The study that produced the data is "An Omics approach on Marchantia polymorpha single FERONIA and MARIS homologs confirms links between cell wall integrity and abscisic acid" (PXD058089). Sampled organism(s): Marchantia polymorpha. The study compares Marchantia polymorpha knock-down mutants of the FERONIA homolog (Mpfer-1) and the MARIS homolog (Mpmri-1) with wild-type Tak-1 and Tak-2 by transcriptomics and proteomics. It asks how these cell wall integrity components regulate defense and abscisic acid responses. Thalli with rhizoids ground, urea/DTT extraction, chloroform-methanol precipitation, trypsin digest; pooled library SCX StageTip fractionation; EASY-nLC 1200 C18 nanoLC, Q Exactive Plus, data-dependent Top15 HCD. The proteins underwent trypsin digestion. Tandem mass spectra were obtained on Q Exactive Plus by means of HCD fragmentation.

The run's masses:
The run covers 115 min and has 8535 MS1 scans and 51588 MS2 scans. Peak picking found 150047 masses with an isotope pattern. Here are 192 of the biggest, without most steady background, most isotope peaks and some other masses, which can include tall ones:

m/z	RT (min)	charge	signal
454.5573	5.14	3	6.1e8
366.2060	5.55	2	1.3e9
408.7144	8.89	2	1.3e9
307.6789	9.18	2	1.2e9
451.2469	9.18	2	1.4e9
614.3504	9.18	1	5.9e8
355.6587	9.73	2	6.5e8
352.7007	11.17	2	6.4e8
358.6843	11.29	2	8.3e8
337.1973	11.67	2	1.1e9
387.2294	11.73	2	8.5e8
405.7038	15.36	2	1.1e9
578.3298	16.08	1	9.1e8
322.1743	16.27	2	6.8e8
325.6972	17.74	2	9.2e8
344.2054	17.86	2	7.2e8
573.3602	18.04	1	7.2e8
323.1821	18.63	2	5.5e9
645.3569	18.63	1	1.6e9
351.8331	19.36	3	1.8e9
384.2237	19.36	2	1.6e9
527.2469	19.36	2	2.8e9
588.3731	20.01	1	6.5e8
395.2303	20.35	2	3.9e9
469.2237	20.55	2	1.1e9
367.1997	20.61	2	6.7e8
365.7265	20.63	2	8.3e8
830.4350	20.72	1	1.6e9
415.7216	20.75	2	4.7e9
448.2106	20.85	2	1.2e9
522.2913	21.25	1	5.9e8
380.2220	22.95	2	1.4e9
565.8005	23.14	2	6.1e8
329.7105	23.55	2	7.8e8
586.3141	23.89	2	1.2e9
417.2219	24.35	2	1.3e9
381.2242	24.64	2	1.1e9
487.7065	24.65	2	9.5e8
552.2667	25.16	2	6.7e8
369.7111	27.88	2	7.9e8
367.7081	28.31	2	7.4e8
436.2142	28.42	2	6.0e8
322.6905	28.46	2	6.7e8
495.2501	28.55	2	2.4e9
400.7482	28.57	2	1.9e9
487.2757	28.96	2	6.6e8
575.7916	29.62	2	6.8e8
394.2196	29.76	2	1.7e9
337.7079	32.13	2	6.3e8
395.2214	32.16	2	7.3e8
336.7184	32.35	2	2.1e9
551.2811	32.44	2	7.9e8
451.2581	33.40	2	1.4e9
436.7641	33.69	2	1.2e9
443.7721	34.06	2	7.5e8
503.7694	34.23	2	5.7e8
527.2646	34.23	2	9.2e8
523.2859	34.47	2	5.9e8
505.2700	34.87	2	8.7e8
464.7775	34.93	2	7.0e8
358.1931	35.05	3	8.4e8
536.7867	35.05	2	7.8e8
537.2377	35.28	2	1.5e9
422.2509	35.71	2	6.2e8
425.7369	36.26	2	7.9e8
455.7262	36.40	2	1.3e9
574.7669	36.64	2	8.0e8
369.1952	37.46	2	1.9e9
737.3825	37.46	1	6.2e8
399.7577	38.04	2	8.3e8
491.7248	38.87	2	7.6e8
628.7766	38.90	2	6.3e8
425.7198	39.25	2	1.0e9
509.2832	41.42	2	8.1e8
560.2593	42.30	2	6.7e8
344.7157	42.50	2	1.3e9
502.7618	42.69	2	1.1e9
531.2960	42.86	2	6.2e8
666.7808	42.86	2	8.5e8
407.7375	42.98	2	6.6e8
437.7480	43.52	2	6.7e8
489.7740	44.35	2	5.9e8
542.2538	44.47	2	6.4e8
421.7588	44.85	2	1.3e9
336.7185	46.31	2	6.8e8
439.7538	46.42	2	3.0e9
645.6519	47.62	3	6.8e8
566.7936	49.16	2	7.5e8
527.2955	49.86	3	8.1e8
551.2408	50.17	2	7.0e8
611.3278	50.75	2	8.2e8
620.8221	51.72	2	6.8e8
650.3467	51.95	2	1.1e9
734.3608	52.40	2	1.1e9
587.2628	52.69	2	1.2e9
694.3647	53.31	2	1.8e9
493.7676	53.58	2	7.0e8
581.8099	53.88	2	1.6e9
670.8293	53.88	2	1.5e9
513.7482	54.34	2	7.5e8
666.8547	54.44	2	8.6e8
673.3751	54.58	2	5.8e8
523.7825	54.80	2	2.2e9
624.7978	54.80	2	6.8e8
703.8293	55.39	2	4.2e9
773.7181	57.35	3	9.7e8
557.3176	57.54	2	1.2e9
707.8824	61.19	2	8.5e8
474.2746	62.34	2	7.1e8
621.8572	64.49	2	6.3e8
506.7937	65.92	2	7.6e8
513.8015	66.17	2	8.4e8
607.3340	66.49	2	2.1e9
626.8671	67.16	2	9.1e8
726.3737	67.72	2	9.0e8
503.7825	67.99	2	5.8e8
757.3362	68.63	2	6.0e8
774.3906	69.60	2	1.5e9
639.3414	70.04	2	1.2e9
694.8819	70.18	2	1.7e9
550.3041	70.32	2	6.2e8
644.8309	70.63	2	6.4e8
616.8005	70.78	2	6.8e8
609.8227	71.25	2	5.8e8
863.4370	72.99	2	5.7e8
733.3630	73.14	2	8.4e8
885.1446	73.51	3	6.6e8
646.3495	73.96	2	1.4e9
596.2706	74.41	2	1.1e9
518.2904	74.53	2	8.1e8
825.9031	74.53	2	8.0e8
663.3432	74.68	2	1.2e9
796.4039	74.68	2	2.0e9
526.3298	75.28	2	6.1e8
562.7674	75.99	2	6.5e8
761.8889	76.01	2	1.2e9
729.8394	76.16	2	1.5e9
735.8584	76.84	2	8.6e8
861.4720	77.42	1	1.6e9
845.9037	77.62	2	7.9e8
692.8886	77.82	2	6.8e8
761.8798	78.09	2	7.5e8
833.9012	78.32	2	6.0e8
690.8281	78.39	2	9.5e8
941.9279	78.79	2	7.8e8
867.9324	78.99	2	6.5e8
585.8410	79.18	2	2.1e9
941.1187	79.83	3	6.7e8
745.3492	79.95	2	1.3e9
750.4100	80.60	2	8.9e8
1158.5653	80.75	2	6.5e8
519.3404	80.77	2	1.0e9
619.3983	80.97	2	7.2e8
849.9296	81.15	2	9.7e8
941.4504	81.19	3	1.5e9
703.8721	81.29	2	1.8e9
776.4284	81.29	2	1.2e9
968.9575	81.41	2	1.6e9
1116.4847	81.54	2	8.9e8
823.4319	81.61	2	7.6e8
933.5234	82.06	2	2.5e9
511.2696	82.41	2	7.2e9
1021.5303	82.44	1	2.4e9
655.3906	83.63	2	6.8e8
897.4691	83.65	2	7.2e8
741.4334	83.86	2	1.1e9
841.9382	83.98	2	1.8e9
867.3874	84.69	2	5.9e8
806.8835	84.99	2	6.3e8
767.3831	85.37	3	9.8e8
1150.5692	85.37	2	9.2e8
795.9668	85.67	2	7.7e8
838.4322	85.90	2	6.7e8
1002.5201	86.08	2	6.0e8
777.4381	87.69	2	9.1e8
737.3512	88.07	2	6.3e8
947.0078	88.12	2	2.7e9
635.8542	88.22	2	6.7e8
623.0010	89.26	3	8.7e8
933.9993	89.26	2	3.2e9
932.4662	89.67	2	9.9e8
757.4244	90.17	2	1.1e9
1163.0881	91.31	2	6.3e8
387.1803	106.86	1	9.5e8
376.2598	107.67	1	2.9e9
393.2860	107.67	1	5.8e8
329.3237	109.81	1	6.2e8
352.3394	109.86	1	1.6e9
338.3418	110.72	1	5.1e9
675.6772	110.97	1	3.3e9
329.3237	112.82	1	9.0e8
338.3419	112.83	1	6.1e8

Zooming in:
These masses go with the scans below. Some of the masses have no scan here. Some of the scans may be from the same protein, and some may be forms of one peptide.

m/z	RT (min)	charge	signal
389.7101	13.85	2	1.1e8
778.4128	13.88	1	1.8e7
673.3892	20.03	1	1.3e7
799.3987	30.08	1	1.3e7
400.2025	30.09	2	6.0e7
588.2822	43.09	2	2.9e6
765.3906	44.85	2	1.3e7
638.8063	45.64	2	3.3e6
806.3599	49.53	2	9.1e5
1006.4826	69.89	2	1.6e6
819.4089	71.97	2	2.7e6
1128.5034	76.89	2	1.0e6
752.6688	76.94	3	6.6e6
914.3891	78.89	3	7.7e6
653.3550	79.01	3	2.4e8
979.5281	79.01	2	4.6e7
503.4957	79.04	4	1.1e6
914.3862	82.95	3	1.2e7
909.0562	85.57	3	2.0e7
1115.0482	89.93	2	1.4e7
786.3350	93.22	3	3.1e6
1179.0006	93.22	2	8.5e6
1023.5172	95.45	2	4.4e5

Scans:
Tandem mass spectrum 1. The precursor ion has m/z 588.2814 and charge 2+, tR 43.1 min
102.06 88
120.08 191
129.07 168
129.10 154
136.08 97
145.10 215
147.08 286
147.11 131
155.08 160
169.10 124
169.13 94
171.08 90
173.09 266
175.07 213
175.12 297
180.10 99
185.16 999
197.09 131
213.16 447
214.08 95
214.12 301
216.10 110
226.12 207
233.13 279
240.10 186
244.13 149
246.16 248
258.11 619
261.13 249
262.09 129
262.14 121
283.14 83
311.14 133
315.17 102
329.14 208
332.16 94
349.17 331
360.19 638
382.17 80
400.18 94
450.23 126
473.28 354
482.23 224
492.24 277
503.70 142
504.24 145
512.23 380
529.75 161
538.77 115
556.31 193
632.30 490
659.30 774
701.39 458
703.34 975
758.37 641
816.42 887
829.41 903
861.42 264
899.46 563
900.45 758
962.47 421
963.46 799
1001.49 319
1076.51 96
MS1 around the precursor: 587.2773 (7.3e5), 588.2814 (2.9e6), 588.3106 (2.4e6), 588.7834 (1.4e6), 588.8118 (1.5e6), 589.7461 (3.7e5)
Best match: SSTAAVFYSDK
Certainty: very high, 99%
Alternative assignments: n/a
Matched peaks:
120.08  imm F
129.10  y1-18
136.08  imm Y
147.08  a2
147.11  y1
175.07  b2
244.13  y2-18
258.11  b3-18
262.14  y2
329.14  b4-18
349.17  y3
400.18  b5-18
492.24  y9-18(2+)
512.23  y4
659.30  y5
758.37  y6
829.41  y7
900.45  y8
1001.49  y9

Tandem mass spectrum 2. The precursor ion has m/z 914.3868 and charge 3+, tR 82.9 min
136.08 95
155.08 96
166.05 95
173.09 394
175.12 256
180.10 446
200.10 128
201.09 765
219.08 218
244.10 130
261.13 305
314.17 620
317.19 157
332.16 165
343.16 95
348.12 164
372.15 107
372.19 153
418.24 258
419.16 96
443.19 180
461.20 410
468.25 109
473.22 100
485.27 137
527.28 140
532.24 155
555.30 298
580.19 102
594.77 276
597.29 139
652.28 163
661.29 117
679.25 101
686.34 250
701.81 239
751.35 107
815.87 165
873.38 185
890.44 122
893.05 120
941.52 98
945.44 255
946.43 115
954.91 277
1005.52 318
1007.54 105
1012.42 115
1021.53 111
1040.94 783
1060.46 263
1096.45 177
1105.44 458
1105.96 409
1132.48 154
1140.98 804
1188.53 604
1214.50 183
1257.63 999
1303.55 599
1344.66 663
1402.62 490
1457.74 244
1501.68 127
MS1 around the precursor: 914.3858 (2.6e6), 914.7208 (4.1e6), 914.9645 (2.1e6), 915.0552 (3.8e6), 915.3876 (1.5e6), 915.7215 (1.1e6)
Best match: AELM(ox)AEGDYDEVVDGADC(cam)VMHTAAR
Certainty: very high, 99%
Alternative assignments: n/a
Matched peaks:
136.08  imm Y
173.09  a2
175.12  y1
201.09  b2
219.08  int M(ox)A
261.13  int LM(ox)
314.17  b3
317.19  y3
332.16  int LM(ox)A
343.16  int VDGA
348.12  int M(ox)AE
418.24  y4
443.19  b4-18
461.20  b4
468.25  b5-64
473.22  y8(2+)
532.24  b5
555.30  y5
594.77  y11(2+)
597.29  b6-64
652.28  y12(2+)
661.29  b6
686.34  y6
701.81  y13(2+)
751.35  y14(2+)
815.87  y15(2+)
873.38  y16(2+)
893.05  prec-64(3+)
945.44  y8
954.91  y17(2+)
1012.42  y18(2+)
1040.94  y19(2+)
1060.46  y9
1096.45  y20-18(2+)
1140.98  y21(2+)
1188.53  y11
1214.50  y22(2+)
1303.55  y12
1402.62  y13
1501.68  y14

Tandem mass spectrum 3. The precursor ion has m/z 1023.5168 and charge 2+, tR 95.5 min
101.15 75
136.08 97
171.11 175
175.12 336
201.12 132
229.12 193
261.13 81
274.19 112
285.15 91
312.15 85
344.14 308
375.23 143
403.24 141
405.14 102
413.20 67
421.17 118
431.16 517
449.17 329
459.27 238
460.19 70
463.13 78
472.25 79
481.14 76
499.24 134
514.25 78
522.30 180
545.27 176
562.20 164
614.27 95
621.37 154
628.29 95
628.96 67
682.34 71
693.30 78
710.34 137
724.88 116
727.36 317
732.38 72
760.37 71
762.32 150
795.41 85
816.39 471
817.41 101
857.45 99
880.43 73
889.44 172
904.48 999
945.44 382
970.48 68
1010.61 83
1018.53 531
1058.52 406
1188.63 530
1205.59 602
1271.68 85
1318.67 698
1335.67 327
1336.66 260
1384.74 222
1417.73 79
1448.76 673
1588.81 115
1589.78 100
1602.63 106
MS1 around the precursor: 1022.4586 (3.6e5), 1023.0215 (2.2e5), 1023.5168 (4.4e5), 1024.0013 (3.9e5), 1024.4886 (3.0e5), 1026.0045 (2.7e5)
Best match: DLDLGNVLFLEGGQDGNLR as its M+1 isotope
Certainty: very high, 99%
Alternative assignments: n/a
Matched peaks:
175.12  y1
201.12  a2
229.12  b2
285.15  int LGN
344.14  b3
459.27  y4
514.25  b5
628.29  b6
710.34  b7-17
727.36  b7
816.39  y8
945.44  y9
970.48  b9-17
1058.52  y10
1205.59  y11
1318.67  y12
1417.73  y13
1588.81  y15

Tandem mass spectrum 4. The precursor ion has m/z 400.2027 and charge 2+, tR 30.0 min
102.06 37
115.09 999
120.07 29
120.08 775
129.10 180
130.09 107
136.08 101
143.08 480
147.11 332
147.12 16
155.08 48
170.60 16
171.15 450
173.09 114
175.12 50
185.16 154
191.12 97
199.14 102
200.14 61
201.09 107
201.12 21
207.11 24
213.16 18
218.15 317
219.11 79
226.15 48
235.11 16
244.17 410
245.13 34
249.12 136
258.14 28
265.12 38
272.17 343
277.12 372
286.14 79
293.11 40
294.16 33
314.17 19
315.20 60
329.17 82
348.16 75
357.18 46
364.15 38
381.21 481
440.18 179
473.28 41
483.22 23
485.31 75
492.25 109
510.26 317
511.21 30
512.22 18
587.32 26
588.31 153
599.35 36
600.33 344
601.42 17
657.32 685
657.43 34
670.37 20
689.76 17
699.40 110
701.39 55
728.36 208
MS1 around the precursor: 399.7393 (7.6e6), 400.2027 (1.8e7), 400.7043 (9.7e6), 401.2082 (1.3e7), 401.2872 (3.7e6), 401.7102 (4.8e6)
Best match: AAFEYAK
Certainty: very high, 99%
Alternative assignments: n/a
Matched peaks:
102.06  imm E
115.09  a2
120.08  imm F
129.10  y1-18
130.09  y1-17
136.08  imm Y
143.08  b2
147.11  y1
191.12  int AF-28
200.14  y2-18
201.12  y2-17
207.11  int YA-28
218.15  y2
219.11  int AF
235.11  int YA
249.12  int FE-28
265.12  int EY-28
277.12  int FE
293.11  int EY
329.17  y5(2+)
348.16  int AFE
364.15  int EYA
381.21  y3
440.18  int FEY
492.25  y4-18
510.26  y4
657.32  y5
728.36  y6

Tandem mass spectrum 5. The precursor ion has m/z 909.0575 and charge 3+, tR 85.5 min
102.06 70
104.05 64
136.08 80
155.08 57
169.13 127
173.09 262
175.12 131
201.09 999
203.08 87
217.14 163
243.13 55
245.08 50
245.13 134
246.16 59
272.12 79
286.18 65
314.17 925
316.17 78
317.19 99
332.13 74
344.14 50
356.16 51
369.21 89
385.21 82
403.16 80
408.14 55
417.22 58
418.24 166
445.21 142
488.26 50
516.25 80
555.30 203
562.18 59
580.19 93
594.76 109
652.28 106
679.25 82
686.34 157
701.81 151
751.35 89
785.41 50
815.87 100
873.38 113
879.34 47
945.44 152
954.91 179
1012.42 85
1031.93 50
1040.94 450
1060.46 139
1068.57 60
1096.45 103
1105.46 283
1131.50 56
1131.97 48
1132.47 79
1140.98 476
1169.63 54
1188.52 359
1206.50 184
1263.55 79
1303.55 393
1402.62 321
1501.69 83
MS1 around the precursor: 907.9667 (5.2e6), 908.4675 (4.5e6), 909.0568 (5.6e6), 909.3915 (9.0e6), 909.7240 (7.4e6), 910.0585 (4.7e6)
Compared with scan 2, the neutral mass is about 15.99 Da lighter. Recurring here: scan 2's y14, y14(2+), y15(2+), y16(2+), y17(2+), y18(2+), y19(2+) and y21(2+). Shifted by that mass, divided by the ion's charge: scan 2's b4 to 445.21, b5 to 516.25, y22(2+) to 1206.50.
Best match: AELMAEGDYDEVVDGADC(cam)VMHTAAR
Certainty: very high, 99%
Alternative assignments: n/a
Matched peaks:
102.06  imm E
104.05  imm M
136.08  imm Y
173.09  a2
175.12  y1
201.09  b2
203.08  int MA
217.14  int LM-28
243.13  int EL
245.08  int DE
245.13  int LM
246.16  y2
272.12  int VDG
286.18  a3
314.17  b3
316.17  int LMA
317.19  y3
332.13  int MAE
408.14  int YDE
417.22  a4
418.24  y4
445.21  b4
488.26  a5
516.25  b5
555.30  y5
594.76  y11(2+)
652.28  y12(2+)
686.34  y6
701.81  y13(2+)
751.35  y14(2+)
785.41  y7
815.87  y15(2+)
873.38  y16(2+)
945.44  y8
954.91  y17(2+)
1012.42  y18(2+)
1031.93  y19-18(2+)
1040.94  y19(2+)
1060.46  y9
1096.45  y20-18(2+)
1105.46  y20(2+)
1131.50  y10
1131.97  y21-18(2+)
1132.47  y21-18(2+) isotope
1140.98  y21(2+)
1188.52  y11
1206.50  y22(2+)
1303.55  y12
1402.62  y13
1501.69  y14

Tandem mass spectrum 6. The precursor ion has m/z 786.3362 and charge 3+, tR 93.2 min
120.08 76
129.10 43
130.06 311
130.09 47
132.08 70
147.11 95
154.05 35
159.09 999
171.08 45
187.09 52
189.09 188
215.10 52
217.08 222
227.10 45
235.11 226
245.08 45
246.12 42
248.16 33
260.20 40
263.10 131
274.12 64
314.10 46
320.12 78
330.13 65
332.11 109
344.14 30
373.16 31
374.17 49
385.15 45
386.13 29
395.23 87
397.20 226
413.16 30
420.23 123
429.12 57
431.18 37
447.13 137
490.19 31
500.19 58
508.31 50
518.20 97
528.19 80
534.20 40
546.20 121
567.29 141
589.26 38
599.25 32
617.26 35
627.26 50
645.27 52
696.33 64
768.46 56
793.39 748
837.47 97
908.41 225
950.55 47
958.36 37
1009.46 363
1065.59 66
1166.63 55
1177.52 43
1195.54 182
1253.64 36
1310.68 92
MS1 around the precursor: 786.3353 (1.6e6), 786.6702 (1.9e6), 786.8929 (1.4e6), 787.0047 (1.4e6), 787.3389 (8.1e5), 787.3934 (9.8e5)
Best match: SEDDVVDESWWTDPEFC(cam)LK
Certainty: very high, 99%
Alternative assignments: n/a
Matched peaks:
120.08  imm F
129.10  y1-18
130.09  y1-17
147.11  y1
159.09  imm W
189.09  a2
215.10  int DV
217.08  b2
227.10  int PE
245.08  int ED
246.12  int SW-28
260.20  y2
274.12  int SW
314.10  b3-18
330.13  int DDV
332.11  b3
344.14  int VDE
373.16  int WW
374.17  int PEF
397.20  y6(2+)
420.23  y3
429.12  b4-18
431.18  int VDES
447.13  b4
518.20  a5
528.19  b5-18
534.20  int PEFC(cam)
546.20  b5
567.29  y4
627.26  b6-18
645.27  b6
696.33  y5
793.39  y6
908.41  y7
958.36  b9-18
1009.46  y8
1195.54  y9
Further peaks fit a co-eluting peptide: DFGSTDLSELIFTK/2 at m/z 786.89, with y2 248.16, b2 263.10, b3 320.12, y3 395.23, y4 508.31, y7 837.47, y8 950.55, y10 1166.63, y12 1310.68

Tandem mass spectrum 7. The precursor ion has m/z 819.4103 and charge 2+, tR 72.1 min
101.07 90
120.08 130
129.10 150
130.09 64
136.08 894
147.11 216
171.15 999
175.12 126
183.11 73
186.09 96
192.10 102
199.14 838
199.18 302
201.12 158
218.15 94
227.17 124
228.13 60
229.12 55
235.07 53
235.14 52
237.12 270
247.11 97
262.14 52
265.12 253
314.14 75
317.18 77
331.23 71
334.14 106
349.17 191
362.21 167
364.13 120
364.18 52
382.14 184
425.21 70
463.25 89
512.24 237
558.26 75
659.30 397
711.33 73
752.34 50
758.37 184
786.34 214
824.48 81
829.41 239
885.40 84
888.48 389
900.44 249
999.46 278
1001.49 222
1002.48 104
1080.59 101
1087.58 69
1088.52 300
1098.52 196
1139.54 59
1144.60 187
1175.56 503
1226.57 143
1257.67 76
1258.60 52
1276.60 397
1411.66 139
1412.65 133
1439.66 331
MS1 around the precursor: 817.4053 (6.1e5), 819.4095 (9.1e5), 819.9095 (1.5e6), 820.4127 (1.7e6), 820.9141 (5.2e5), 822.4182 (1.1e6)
Relative to scan 1, this peptide measures about 462.26 Da heavier. Recurring here: that scan's y2, y3, y4, y5, y6, y7, y8 and y9.
Best match: VVYTSSTAAVFYSDK
Certainty: very high, 99%
Alternative assignments: n/a
Matched peaks:
120.08  imm F
129.10  y1-18
130.09  y1-17
136.08  imm Y
147.11  y1
171.15  a2
199.14  b2
237.12  int YT-28
247.11  int YT-18
262.14  y2
265.12  int YT
349.17  y3
362.21  b3
463.25  b4
512.24  y4
659.30  y5
711.33  y13-18(2+)
758.37  y6
829.41  y7
900.44  y8
1001.49  y9
1088.52  y10
1175.56  y11
1276.60  y12
1439.66  y13

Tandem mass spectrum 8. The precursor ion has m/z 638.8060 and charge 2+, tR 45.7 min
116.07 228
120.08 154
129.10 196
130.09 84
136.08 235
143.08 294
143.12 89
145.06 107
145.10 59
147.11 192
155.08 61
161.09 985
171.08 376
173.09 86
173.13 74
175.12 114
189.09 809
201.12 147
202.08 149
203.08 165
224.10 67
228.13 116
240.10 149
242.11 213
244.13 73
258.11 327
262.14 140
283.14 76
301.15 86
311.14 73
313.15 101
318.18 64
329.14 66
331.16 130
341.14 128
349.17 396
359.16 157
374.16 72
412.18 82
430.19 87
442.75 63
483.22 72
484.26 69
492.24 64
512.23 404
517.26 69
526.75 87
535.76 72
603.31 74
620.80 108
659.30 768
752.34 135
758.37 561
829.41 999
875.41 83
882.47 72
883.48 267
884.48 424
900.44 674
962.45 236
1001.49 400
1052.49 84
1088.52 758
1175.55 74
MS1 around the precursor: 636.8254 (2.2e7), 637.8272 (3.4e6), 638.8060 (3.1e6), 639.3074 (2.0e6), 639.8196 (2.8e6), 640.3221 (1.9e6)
Compared with scan 1, this peptide measures about 101.05 Da heavier. The peaks in common include scan 1's y2, y3, y4, y5, y6, y7, y8 and y9.
Best match: TSSTAAVFYSDK
Certainty: very high, 99%
Alternative assignments: n/a
Matched peaks:
120.08  imm F
129.10  y1-18
130.09  y1-17
136.08  imm Y
143.08  int AA
145.10  int TA-28
147.11  y1
155.08  int TA-18
161.09  a2
171.08  b2-18
173.09  int TA
189.09  b2
244.13  y2-18
258.11  b3-18
262.14  y2
283.14  int FY-28
311.14  int FY
318.18  int AVF
331.16  y3-18
349.17  y3
359.16  b4-18
430.19  b5-18
492.24  y9-18(2+)
512.23  y4
535.76  y10-18(2+)
659.30  y5
758.37  y6
829.41  y7
900.44  y8
1001.49  y9
1088.52  y10
1175.55  y11

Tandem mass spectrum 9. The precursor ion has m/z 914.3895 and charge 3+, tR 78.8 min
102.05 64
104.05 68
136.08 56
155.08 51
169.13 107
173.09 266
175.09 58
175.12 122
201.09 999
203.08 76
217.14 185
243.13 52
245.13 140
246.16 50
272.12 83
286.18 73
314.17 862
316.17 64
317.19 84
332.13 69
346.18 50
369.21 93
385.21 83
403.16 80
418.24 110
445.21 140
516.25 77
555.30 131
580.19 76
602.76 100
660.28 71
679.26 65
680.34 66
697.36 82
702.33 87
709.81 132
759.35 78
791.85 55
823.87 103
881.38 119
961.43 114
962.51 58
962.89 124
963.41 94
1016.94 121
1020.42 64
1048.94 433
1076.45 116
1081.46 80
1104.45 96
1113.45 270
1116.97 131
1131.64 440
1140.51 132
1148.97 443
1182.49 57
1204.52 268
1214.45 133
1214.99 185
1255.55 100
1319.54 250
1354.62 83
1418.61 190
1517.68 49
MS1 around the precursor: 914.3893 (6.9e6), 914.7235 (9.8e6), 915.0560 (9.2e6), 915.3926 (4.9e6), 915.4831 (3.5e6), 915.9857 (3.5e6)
The same precursor as scan 2, but 4 min earlier. A modification may sit on another residue here, which would move the fragments between the two sites. The peaks in common include that scan's b2, b3, y1, y3, y4 and y5.
Best match: AELMAEGDYDEVVDGADC(cam)VM(ox)HTAAR
Certainty: very high, 99%
Alternative assignments: n/a
Matched peaks:
102.05  imm E
104.05  imm M
136.08  imm Y
173.09  a2
175.09  int MA-28
175.12  y1
201.09  b2
203.08  int MA
217.14  int LM-28
243.13  int EL
245.13  int LM
246.16  y2
272.12  int VDG
286.18  a3
314.17  b3
316.17  int LMA
317.19  y3
332.13  int MAE
418.24  y4
445.21  b4
516.25  b5
555.30  y5
602.76  y11(2+)
660.28  y12(2+)
702.33  y6
709.81  y13(2+)
759.35  y14(2+)
823.87  y15(2+)
881.38  y16(2+)
961.43  y8
1016.94  y19-64(2+)
1020.42  y18(2+)
1048.94  y19(2+)
1076.45  y9
1081.46  y20-64(2+)
1104.45  y20-18(2+)
1113.45  y20(2+)
1116.97  y21-64(2+)
1148.97  y21(2+)
1204.52  y11
1255.55  y12-64
1319.54  y12
1354.62  y13-64
1418.61  y13
1517.68  y14

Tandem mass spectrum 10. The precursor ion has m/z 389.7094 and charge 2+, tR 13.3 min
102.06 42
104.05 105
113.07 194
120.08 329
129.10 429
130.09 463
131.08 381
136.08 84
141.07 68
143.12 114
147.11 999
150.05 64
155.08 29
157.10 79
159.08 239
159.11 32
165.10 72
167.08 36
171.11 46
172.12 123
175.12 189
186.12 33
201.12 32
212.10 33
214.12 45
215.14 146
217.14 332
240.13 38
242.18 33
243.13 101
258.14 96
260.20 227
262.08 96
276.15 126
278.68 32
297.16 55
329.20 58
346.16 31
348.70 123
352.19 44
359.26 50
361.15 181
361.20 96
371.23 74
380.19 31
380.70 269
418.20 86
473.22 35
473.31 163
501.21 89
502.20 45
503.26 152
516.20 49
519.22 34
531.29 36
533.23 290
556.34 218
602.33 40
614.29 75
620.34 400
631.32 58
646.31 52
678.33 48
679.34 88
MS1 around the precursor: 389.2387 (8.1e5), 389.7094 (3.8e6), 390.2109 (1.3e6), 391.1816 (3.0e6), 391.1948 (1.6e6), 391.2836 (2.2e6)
Best match: GTM(ox)NVLK
Certainty: very high, 99%
Alternative assignments: n/a
Matched peaks:
104.05  imm M
129.10  y1-18
130.09  y1-17
131.08  a2
141.07  b2-18
147.11  y1
159.08  b2
186.12  int NV-28
214.12  int NV
242.18  y2-18
260.20  y2
262.08  int M(ox)N
329.20  y6-64(2+)
352.19  y6-18(2+)
359.26  y3
361.15  int M(ox)NV
361.20  y6(2+)
380.70  prec-18(2+)
473.31  y4
501.21  b5-18
502.20  b5-17
519.22  b5
556.34  y5-64
614.29  b6-18
620.34  y5

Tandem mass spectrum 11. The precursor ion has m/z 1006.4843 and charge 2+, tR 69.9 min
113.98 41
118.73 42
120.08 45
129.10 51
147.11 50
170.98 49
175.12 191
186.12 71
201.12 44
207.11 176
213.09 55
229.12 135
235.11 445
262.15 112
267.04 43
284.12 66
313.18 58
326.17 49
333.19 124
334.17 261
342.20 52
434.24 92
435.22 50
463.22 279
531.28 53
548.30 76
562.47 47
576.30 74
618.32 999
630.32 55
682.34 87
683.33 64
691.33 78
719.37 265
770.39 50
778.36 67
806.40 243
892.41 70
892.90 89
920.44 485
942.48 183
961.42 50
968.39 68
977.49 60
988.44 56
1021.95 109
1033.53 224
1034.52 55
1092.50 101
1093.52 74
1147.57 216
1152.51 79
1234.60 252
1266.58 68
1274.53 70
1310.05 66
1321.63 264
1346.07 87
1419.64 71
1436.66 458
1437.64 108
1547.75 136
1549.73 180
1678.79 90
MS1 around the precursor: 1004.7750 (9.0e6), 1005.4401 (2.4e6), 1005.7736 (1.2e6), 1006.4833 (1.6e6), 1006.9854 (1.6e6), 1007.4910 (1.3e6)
Best match: SFVELDSSNINSTPSTASR
Certainty: very high, 99%
Alternative assignments: n/a
Matched peaks:
120.08  imm F
175.12  y1
201.12  int VE-28
207.11  a2
229.12  int VE
235.11  b2
262.15  y2
333.19  y3
334.17  b3
342.20  int VEL
434.24  y4
435.22  a4
463.22  b4
548.30  a5
576.30  b5
618.32  y6
691.33  b6
719.37  y7
778.36  b7
806.40  y8
920.44  y9
961.42  b9-18
1033.53  y10
1147.57  y11
1234.60  y12
1321.63  y13
1419.64  y14-17
1436.66  y14
1549.73  y15
1678.79  y16

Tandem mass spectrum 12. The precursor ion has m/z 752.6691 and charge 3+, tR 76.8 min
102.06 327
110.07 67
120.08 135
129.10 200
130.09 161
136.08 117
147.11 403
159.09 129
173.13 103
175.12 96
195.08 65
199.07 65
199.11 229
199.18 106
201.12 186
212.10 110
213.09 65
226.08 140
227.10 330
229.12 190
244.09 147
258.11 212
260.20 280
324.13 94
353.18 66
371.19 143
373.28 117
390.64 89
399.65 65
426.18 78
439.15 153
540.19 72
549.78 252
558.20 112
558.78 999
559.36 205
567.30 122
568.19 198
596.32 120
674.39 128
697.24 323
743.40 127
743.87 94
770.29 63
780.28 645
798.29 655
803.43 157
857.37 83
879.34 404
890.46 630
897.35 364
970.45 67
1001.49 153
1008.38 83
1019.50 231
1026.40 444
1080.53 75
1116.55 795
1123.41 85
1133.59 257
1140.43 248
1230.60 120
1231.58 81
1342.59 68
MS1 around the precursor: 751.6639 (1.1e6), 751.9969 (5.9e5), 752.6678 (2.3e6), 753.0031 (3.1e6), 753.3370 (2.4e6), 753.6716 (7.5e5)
Best match: ADHDEETVENPESEDWLLK
Certainty: very high, 99%
Alternative assignments: n/a
Matched peaks:
102.06  imm E
110.07  imm H
129.10  y1-18
130.09  y1-17
147.11  y1
159.09  imm W
173.13  int TV-28
199.11  int PE-28
201.12  int TV
212.10  int NP
226.08  int EN-18
227.10  int PE
229.12  int VE
244.09  int EN
260.20  y2
324.13  b3
373.28  y3
390.64  b7-18(2+)
399.65  b7(2+)
439.15  b4
549.78  y9-18(2+)
558.20  int PESED
558.78  y9(2+)
559.36  y4
568.19  b5
674.39  y5
697.24  b6
780.28  b7-18
798.29  b7
803.43  y6
879.34  b8-18
890.46  y7
897.35  b8
1001.49  y8-18
1008.38  b9-18
1019.50  y8
1026.40  b9
1116.55  y9
1123.41  b10-17
1140.43  b10
1230.60  y10

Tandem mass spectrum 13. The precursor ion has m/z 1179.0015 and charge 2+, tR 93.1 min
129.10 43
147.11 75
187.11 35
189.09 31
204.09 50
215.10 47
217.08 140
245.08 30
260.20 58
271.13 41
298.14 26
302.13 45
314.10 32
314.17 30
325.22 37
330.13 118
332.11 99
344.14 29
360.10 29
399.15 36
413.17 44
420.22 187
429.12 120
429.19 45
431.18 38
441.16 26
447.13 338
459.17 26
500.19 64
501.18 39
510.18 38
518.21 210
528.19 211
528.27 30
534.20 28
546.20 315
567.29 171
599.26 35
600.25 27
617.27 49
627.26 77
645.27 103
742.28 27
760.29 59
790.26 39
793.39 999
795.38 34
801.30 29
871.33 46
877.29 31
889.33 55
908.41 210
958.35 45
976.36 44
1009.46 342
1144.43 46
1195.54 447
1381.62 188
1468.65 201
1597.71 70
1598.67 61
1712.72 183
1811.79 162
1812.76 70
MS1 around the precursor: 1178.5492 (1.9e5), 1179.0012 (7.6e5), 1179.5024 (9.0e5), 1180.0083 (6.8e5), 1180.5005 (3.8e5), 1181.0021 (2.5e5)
Same neutral mass as scan 6, at another charge and at about the same time. The peaks in common include scan 6's y1, y2, y3, y4, y6, y7, y8 and y9.
Best match: SEDDVVDESWWTDPEFC(cam)LK
Certainty: very high, 99%
Alternative assignments: n/a
Matched peaks:
129.10  y1-18
147.11  y1
187.11  int DV-28
189.09  a2
215.10  int DV
217.08  b2
245.08  int ED
260.20  y2
314.10  b3-18
314.17  int DVV
330.13  int DDV
332.11  b3
344.14  int VDE
360.10  int EDD
420.22  y3
429.12  b4-18
429.19  int DDVV
431.18  int VDES
447.13  b4
459.17  int EDDV
518.21  a5
528.19  b5-18
534.20  int PEFC(cam)
546.20  b5
567.29  y4
627.26  b6-18
645.27  b6
742.28  b7-18
760.29  b7
793.39  y6
871.33  b8-18
889.33  b8
908.41  y7
958.35  b9-18
976.36  b9
1009.46  y8
1144.43  b10-18
1195.54  y9
1381.62  y10
1468.65  y11
1712.72  y13
1811.79  y14

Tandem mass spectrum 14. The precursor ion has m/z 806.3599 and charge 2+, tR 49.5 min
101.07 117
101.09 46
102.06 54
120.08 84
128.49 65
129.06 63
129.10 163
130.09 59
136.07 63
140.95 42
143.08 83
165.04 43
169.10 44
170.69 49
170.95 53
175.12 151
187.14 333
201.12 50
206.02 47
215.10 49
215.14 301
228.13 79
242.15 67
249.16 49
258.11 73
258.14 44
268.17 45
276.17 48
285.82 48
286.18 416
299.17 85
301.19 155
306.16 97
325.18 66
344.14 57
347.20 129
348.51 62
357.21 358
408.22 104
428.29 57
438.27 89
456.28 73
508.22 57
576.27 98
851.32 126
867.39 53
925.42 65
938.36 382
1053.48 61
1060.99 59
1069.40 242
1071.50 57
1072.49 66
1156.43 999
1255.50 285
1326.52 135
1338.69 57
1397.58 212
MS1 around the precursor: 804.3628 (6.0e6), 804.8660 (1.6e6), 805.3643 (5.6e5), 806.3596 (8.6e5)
Best match: TLAAVSMSC(cam)DNDATR
Certainty: very high, 99%
Alternative assignments: n/a
Matched peaks:
143.08  int AA
175.12  y1
187.14  a2
215.14  b2
242.15  int AAV
258.14  int AVS
268.17  b3-18
276.17  y2
286.18  b3
347.20  y3
357.21  b4
428.29  a5
438.27  b5-18
456.28  b5
576.27  y5
851.32  y7
938.36  y8
1069.40  y9
1156.43  y10
1255.50  y11
1397.58  y13

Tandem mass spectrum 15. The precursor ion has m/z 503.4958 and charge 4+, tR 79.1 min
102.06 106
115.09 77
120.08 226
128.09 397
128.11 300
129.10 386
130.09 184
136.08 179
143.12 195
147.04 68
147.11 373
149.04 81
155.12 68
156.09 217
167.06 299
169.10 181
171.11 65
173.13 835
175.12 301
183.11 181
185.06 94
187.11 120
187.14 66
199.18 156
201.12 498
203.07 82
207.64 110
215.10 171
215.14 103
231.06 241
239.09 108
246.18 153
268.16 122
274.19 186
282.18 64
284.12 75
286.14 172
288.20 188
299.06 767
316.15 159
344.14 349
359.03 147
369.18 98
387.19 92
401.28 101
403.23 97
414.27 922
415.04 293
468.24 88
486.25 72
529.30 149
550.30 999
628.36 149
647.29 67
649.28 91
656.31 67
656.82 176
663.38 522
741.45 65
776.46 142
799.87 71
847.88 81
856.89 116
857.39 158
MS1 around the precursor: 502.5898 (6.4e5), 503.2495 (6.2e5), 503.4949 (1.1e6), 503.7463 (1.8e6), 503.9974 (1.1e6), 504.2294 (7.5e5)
Best match: VTVDAVDPYKEIVDPAVK with an iron(III) ion in place of three protons (+52.911 Da) (unlocalised)
Certainty: high, 90%
Alternative assignments: n/a
Matched peaks:
129.10  y1-18
130.09  y1-17
136.08  imm Y
147.11  y1
173.13  a2
183.11  b2-18
201.12  b2
207.64  y4(2+)
246.18  y2
268.16  int PAV
282.18  b3-18
284.12  int DPA
286.14  int VDA
316.15  int TVD
387.19  int TVDA
414.27  y4
468.24  b5-18
486.25  b5
529.30  y5
628.36  y6
656.31  y11(2+)
741.45  y7
847.88  b15(2+)

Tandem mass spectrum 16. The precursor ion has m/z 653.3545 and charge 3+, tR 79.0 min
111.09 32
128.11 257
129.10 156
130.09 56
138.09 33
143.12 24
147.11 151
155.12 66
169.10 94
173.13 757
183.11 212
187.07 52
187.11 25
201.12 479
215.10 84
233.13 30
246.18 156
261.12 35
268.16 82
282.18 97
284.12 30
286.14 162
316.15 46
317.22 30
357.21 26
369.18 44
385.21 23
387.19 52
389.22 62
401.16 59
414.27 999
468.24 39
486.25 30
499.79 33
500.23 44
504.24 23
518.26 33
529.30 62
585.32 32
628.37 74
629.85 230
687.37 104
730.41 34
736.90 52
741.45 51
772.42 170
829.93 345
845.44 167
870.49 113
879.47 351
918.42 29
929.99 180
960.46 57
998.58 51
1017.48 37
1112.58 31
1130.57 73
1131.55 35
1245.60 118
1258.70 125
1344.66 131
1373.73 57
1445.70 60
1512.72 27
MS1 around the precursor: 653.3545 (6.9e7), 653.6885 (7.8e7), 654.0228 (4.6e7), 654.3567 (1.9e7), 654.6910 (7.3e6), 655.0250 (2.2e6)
Against scan 15, the neutral mass is about 52.91 Da lighter. Shared peaks include that scan's b2, b5, y1, y2, y4, y5, y6 and y7. Moved by the same mass, divided by the ion's charge: scan 15's y11(2+) to 629.85.
Best match: VTVDAVDPYKEIVDPAVK
Certainty: very high, 99%
Alternative assignments: n/a
Matched peaks:
129.10  y1-18
130.09  y1-17
147.11  y1
169.10  int PA
173.13  a2
183.11  b2-18
187.07  int DA
187.11  int VD-28
201.12  b2
215.10  int VD
233.13  int PY-28
246.18  y2
261.12  int PY
268.16  int PAV
282.18  b3-18
284.12  int DPA
286.14  int VDA
316.15  int TVD
317.22  y3
385.21  int VDAV
387.19  int TVDA
389.22  int PYK
401.16  int DAVD
414.27  y4
468.24  b5-18
486.25  b5
499.79  y9(2+)
504.24  int DPYK
518.26  int PYKE
529.30  y5
585.32  b6
628.37  y6
629.85  y11(2+)
687.37  y12(2+)
730.41  int PYKEIV
736.90  y13(2+)
741.45  y7
772.42  y14(2+)
829.93  y15(2+)
870.49  y8
879.47  y16(2+)
929.99  y17(2+)
960.46  b9
998.58  y9
1258.70  y11
1373.73  y12

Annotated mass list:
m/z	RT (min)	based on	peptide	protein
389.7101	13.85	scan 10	GTM(ox)NVLK	NAD-dependent epimerase/dehydratase domain-containing protein (A0A2R6X9R6)
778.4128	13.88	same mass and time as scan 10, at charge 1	GTM(ox)NVLK	NAD-dependent epimerase/dehydratase domain-containing protein (A0A2R6X9R6)
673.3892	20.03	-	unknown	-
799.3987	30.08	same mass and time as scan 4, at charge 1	AAFEYAK	NAD-dependent epimerase/dehydratase domain-containing protein (A0A2R6X9R6)
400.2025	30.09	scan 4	AAFEYAK	NAD-dependent epimerase/dehydratase domain-containing protein (A0A2R6X9R6)
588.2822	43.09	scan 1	SSTAAVFYSDK	NAD-dependent epimerase/dehydratase domain-containing protein (A0A2R6X9R6)
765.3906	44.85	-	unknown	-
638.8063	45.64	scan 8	TSSTAAVFYSDK	NAD-dependent epimerase/dehydratase domain-containing protein (A0A2R6X9R6)
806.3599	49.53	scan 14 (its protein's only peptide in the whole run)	TLAAVSMSC(cam)DNDATR	ornithine aminotransferase (A0A176WJT9) (rests on one peptide)
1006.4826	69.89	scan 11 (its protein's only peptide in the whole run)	SFVELDSSNINSTPSTASR	Protein kinase domain-containing protein (A0A176W253) (rests on one peptide)
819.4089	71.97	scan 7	VVYTSSTAAVFYSDK	NAD-dependent epimerase/dehydratase domain-containing protein (A0A2R6X9R6)
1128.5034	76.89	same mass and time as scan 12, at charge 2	ADHDEETVENPESEDWLLK	Pre-mRNA-processing factor 17 (A0A176VSF6)
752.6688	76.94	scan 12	ADHDEETVENPESEDWLLK	Pre-mRNA-processing factor 17 (A0A176VSF6)
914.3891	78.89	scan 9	AELMAEGDYDEVVDGADC(cam)VM(ox)HTAAR	NAD-dependent epimerase/dehydratase domain-containing protein (A0A2R6X9R6)
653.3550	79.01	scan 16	VTVDAVDPYKEIVDPAVK	NAD-dependent epimerase/dehydratase domain-containing protein (A0A2R6X9R6)
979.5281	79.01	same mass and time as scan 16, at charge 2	VTVDAVDPYKEIVDPAVK	NAD-dependent epimerase/dehydratase domain-containing protein (A0A2R6X9R6)
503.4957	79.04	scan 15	VTVDAVDPYKEIVDPAVK plus an iron(III) ion in place of three protons (+52.911 Da), site not determined	NAD-dependent epimerase/dehydratase domain-containing protein (A0A2R6X9R6)
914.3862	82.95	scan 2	AELM(ox)AEGDYDEVVDGADC(cam)VMHTAAR	NAD-dependent epimerase/dehydratase domain-containing protein (A0A2R6X9R6)
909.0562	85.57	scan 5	AELMAEGDYDEVVDGADC(cam)VMHTAAR	NAD-dependent epimerase/dehydratase domain-containing protein (A0A2R6X9R6)
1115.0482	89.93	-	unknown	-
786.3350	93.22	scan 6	SEDDVVDESWWTDPEFC(cam)LK	NAD-dependent epimerase/dehydratase domain-containing protein (A0A2R6X9R6)
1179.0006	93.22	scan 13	SEDDVVDESWWTDPEFC(cam)LK	NAD-dependent epimerase/dehydratase domain-containing protein (A0A2R6X9R6)
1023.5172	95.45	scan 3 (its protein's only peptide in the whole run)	DLDLGNVLFLEGGQDGNLR as its M+1 isotope	DUF7794 domain-containing protein (A0A176VWC1) (rests on one peptide)

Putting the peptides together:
- Scans 1, 2, 4, 5, 6, 7, 8, 9, 10, 13, 15 and 16: 8 peptides of NAD-dependent epimerase/dehydratase domain-containing protein (MARPO_0028s0133, A0A2R6X9R6). These scans cover residues 61-110, 121-135, 140-158 and 173-179 of its 332 residues.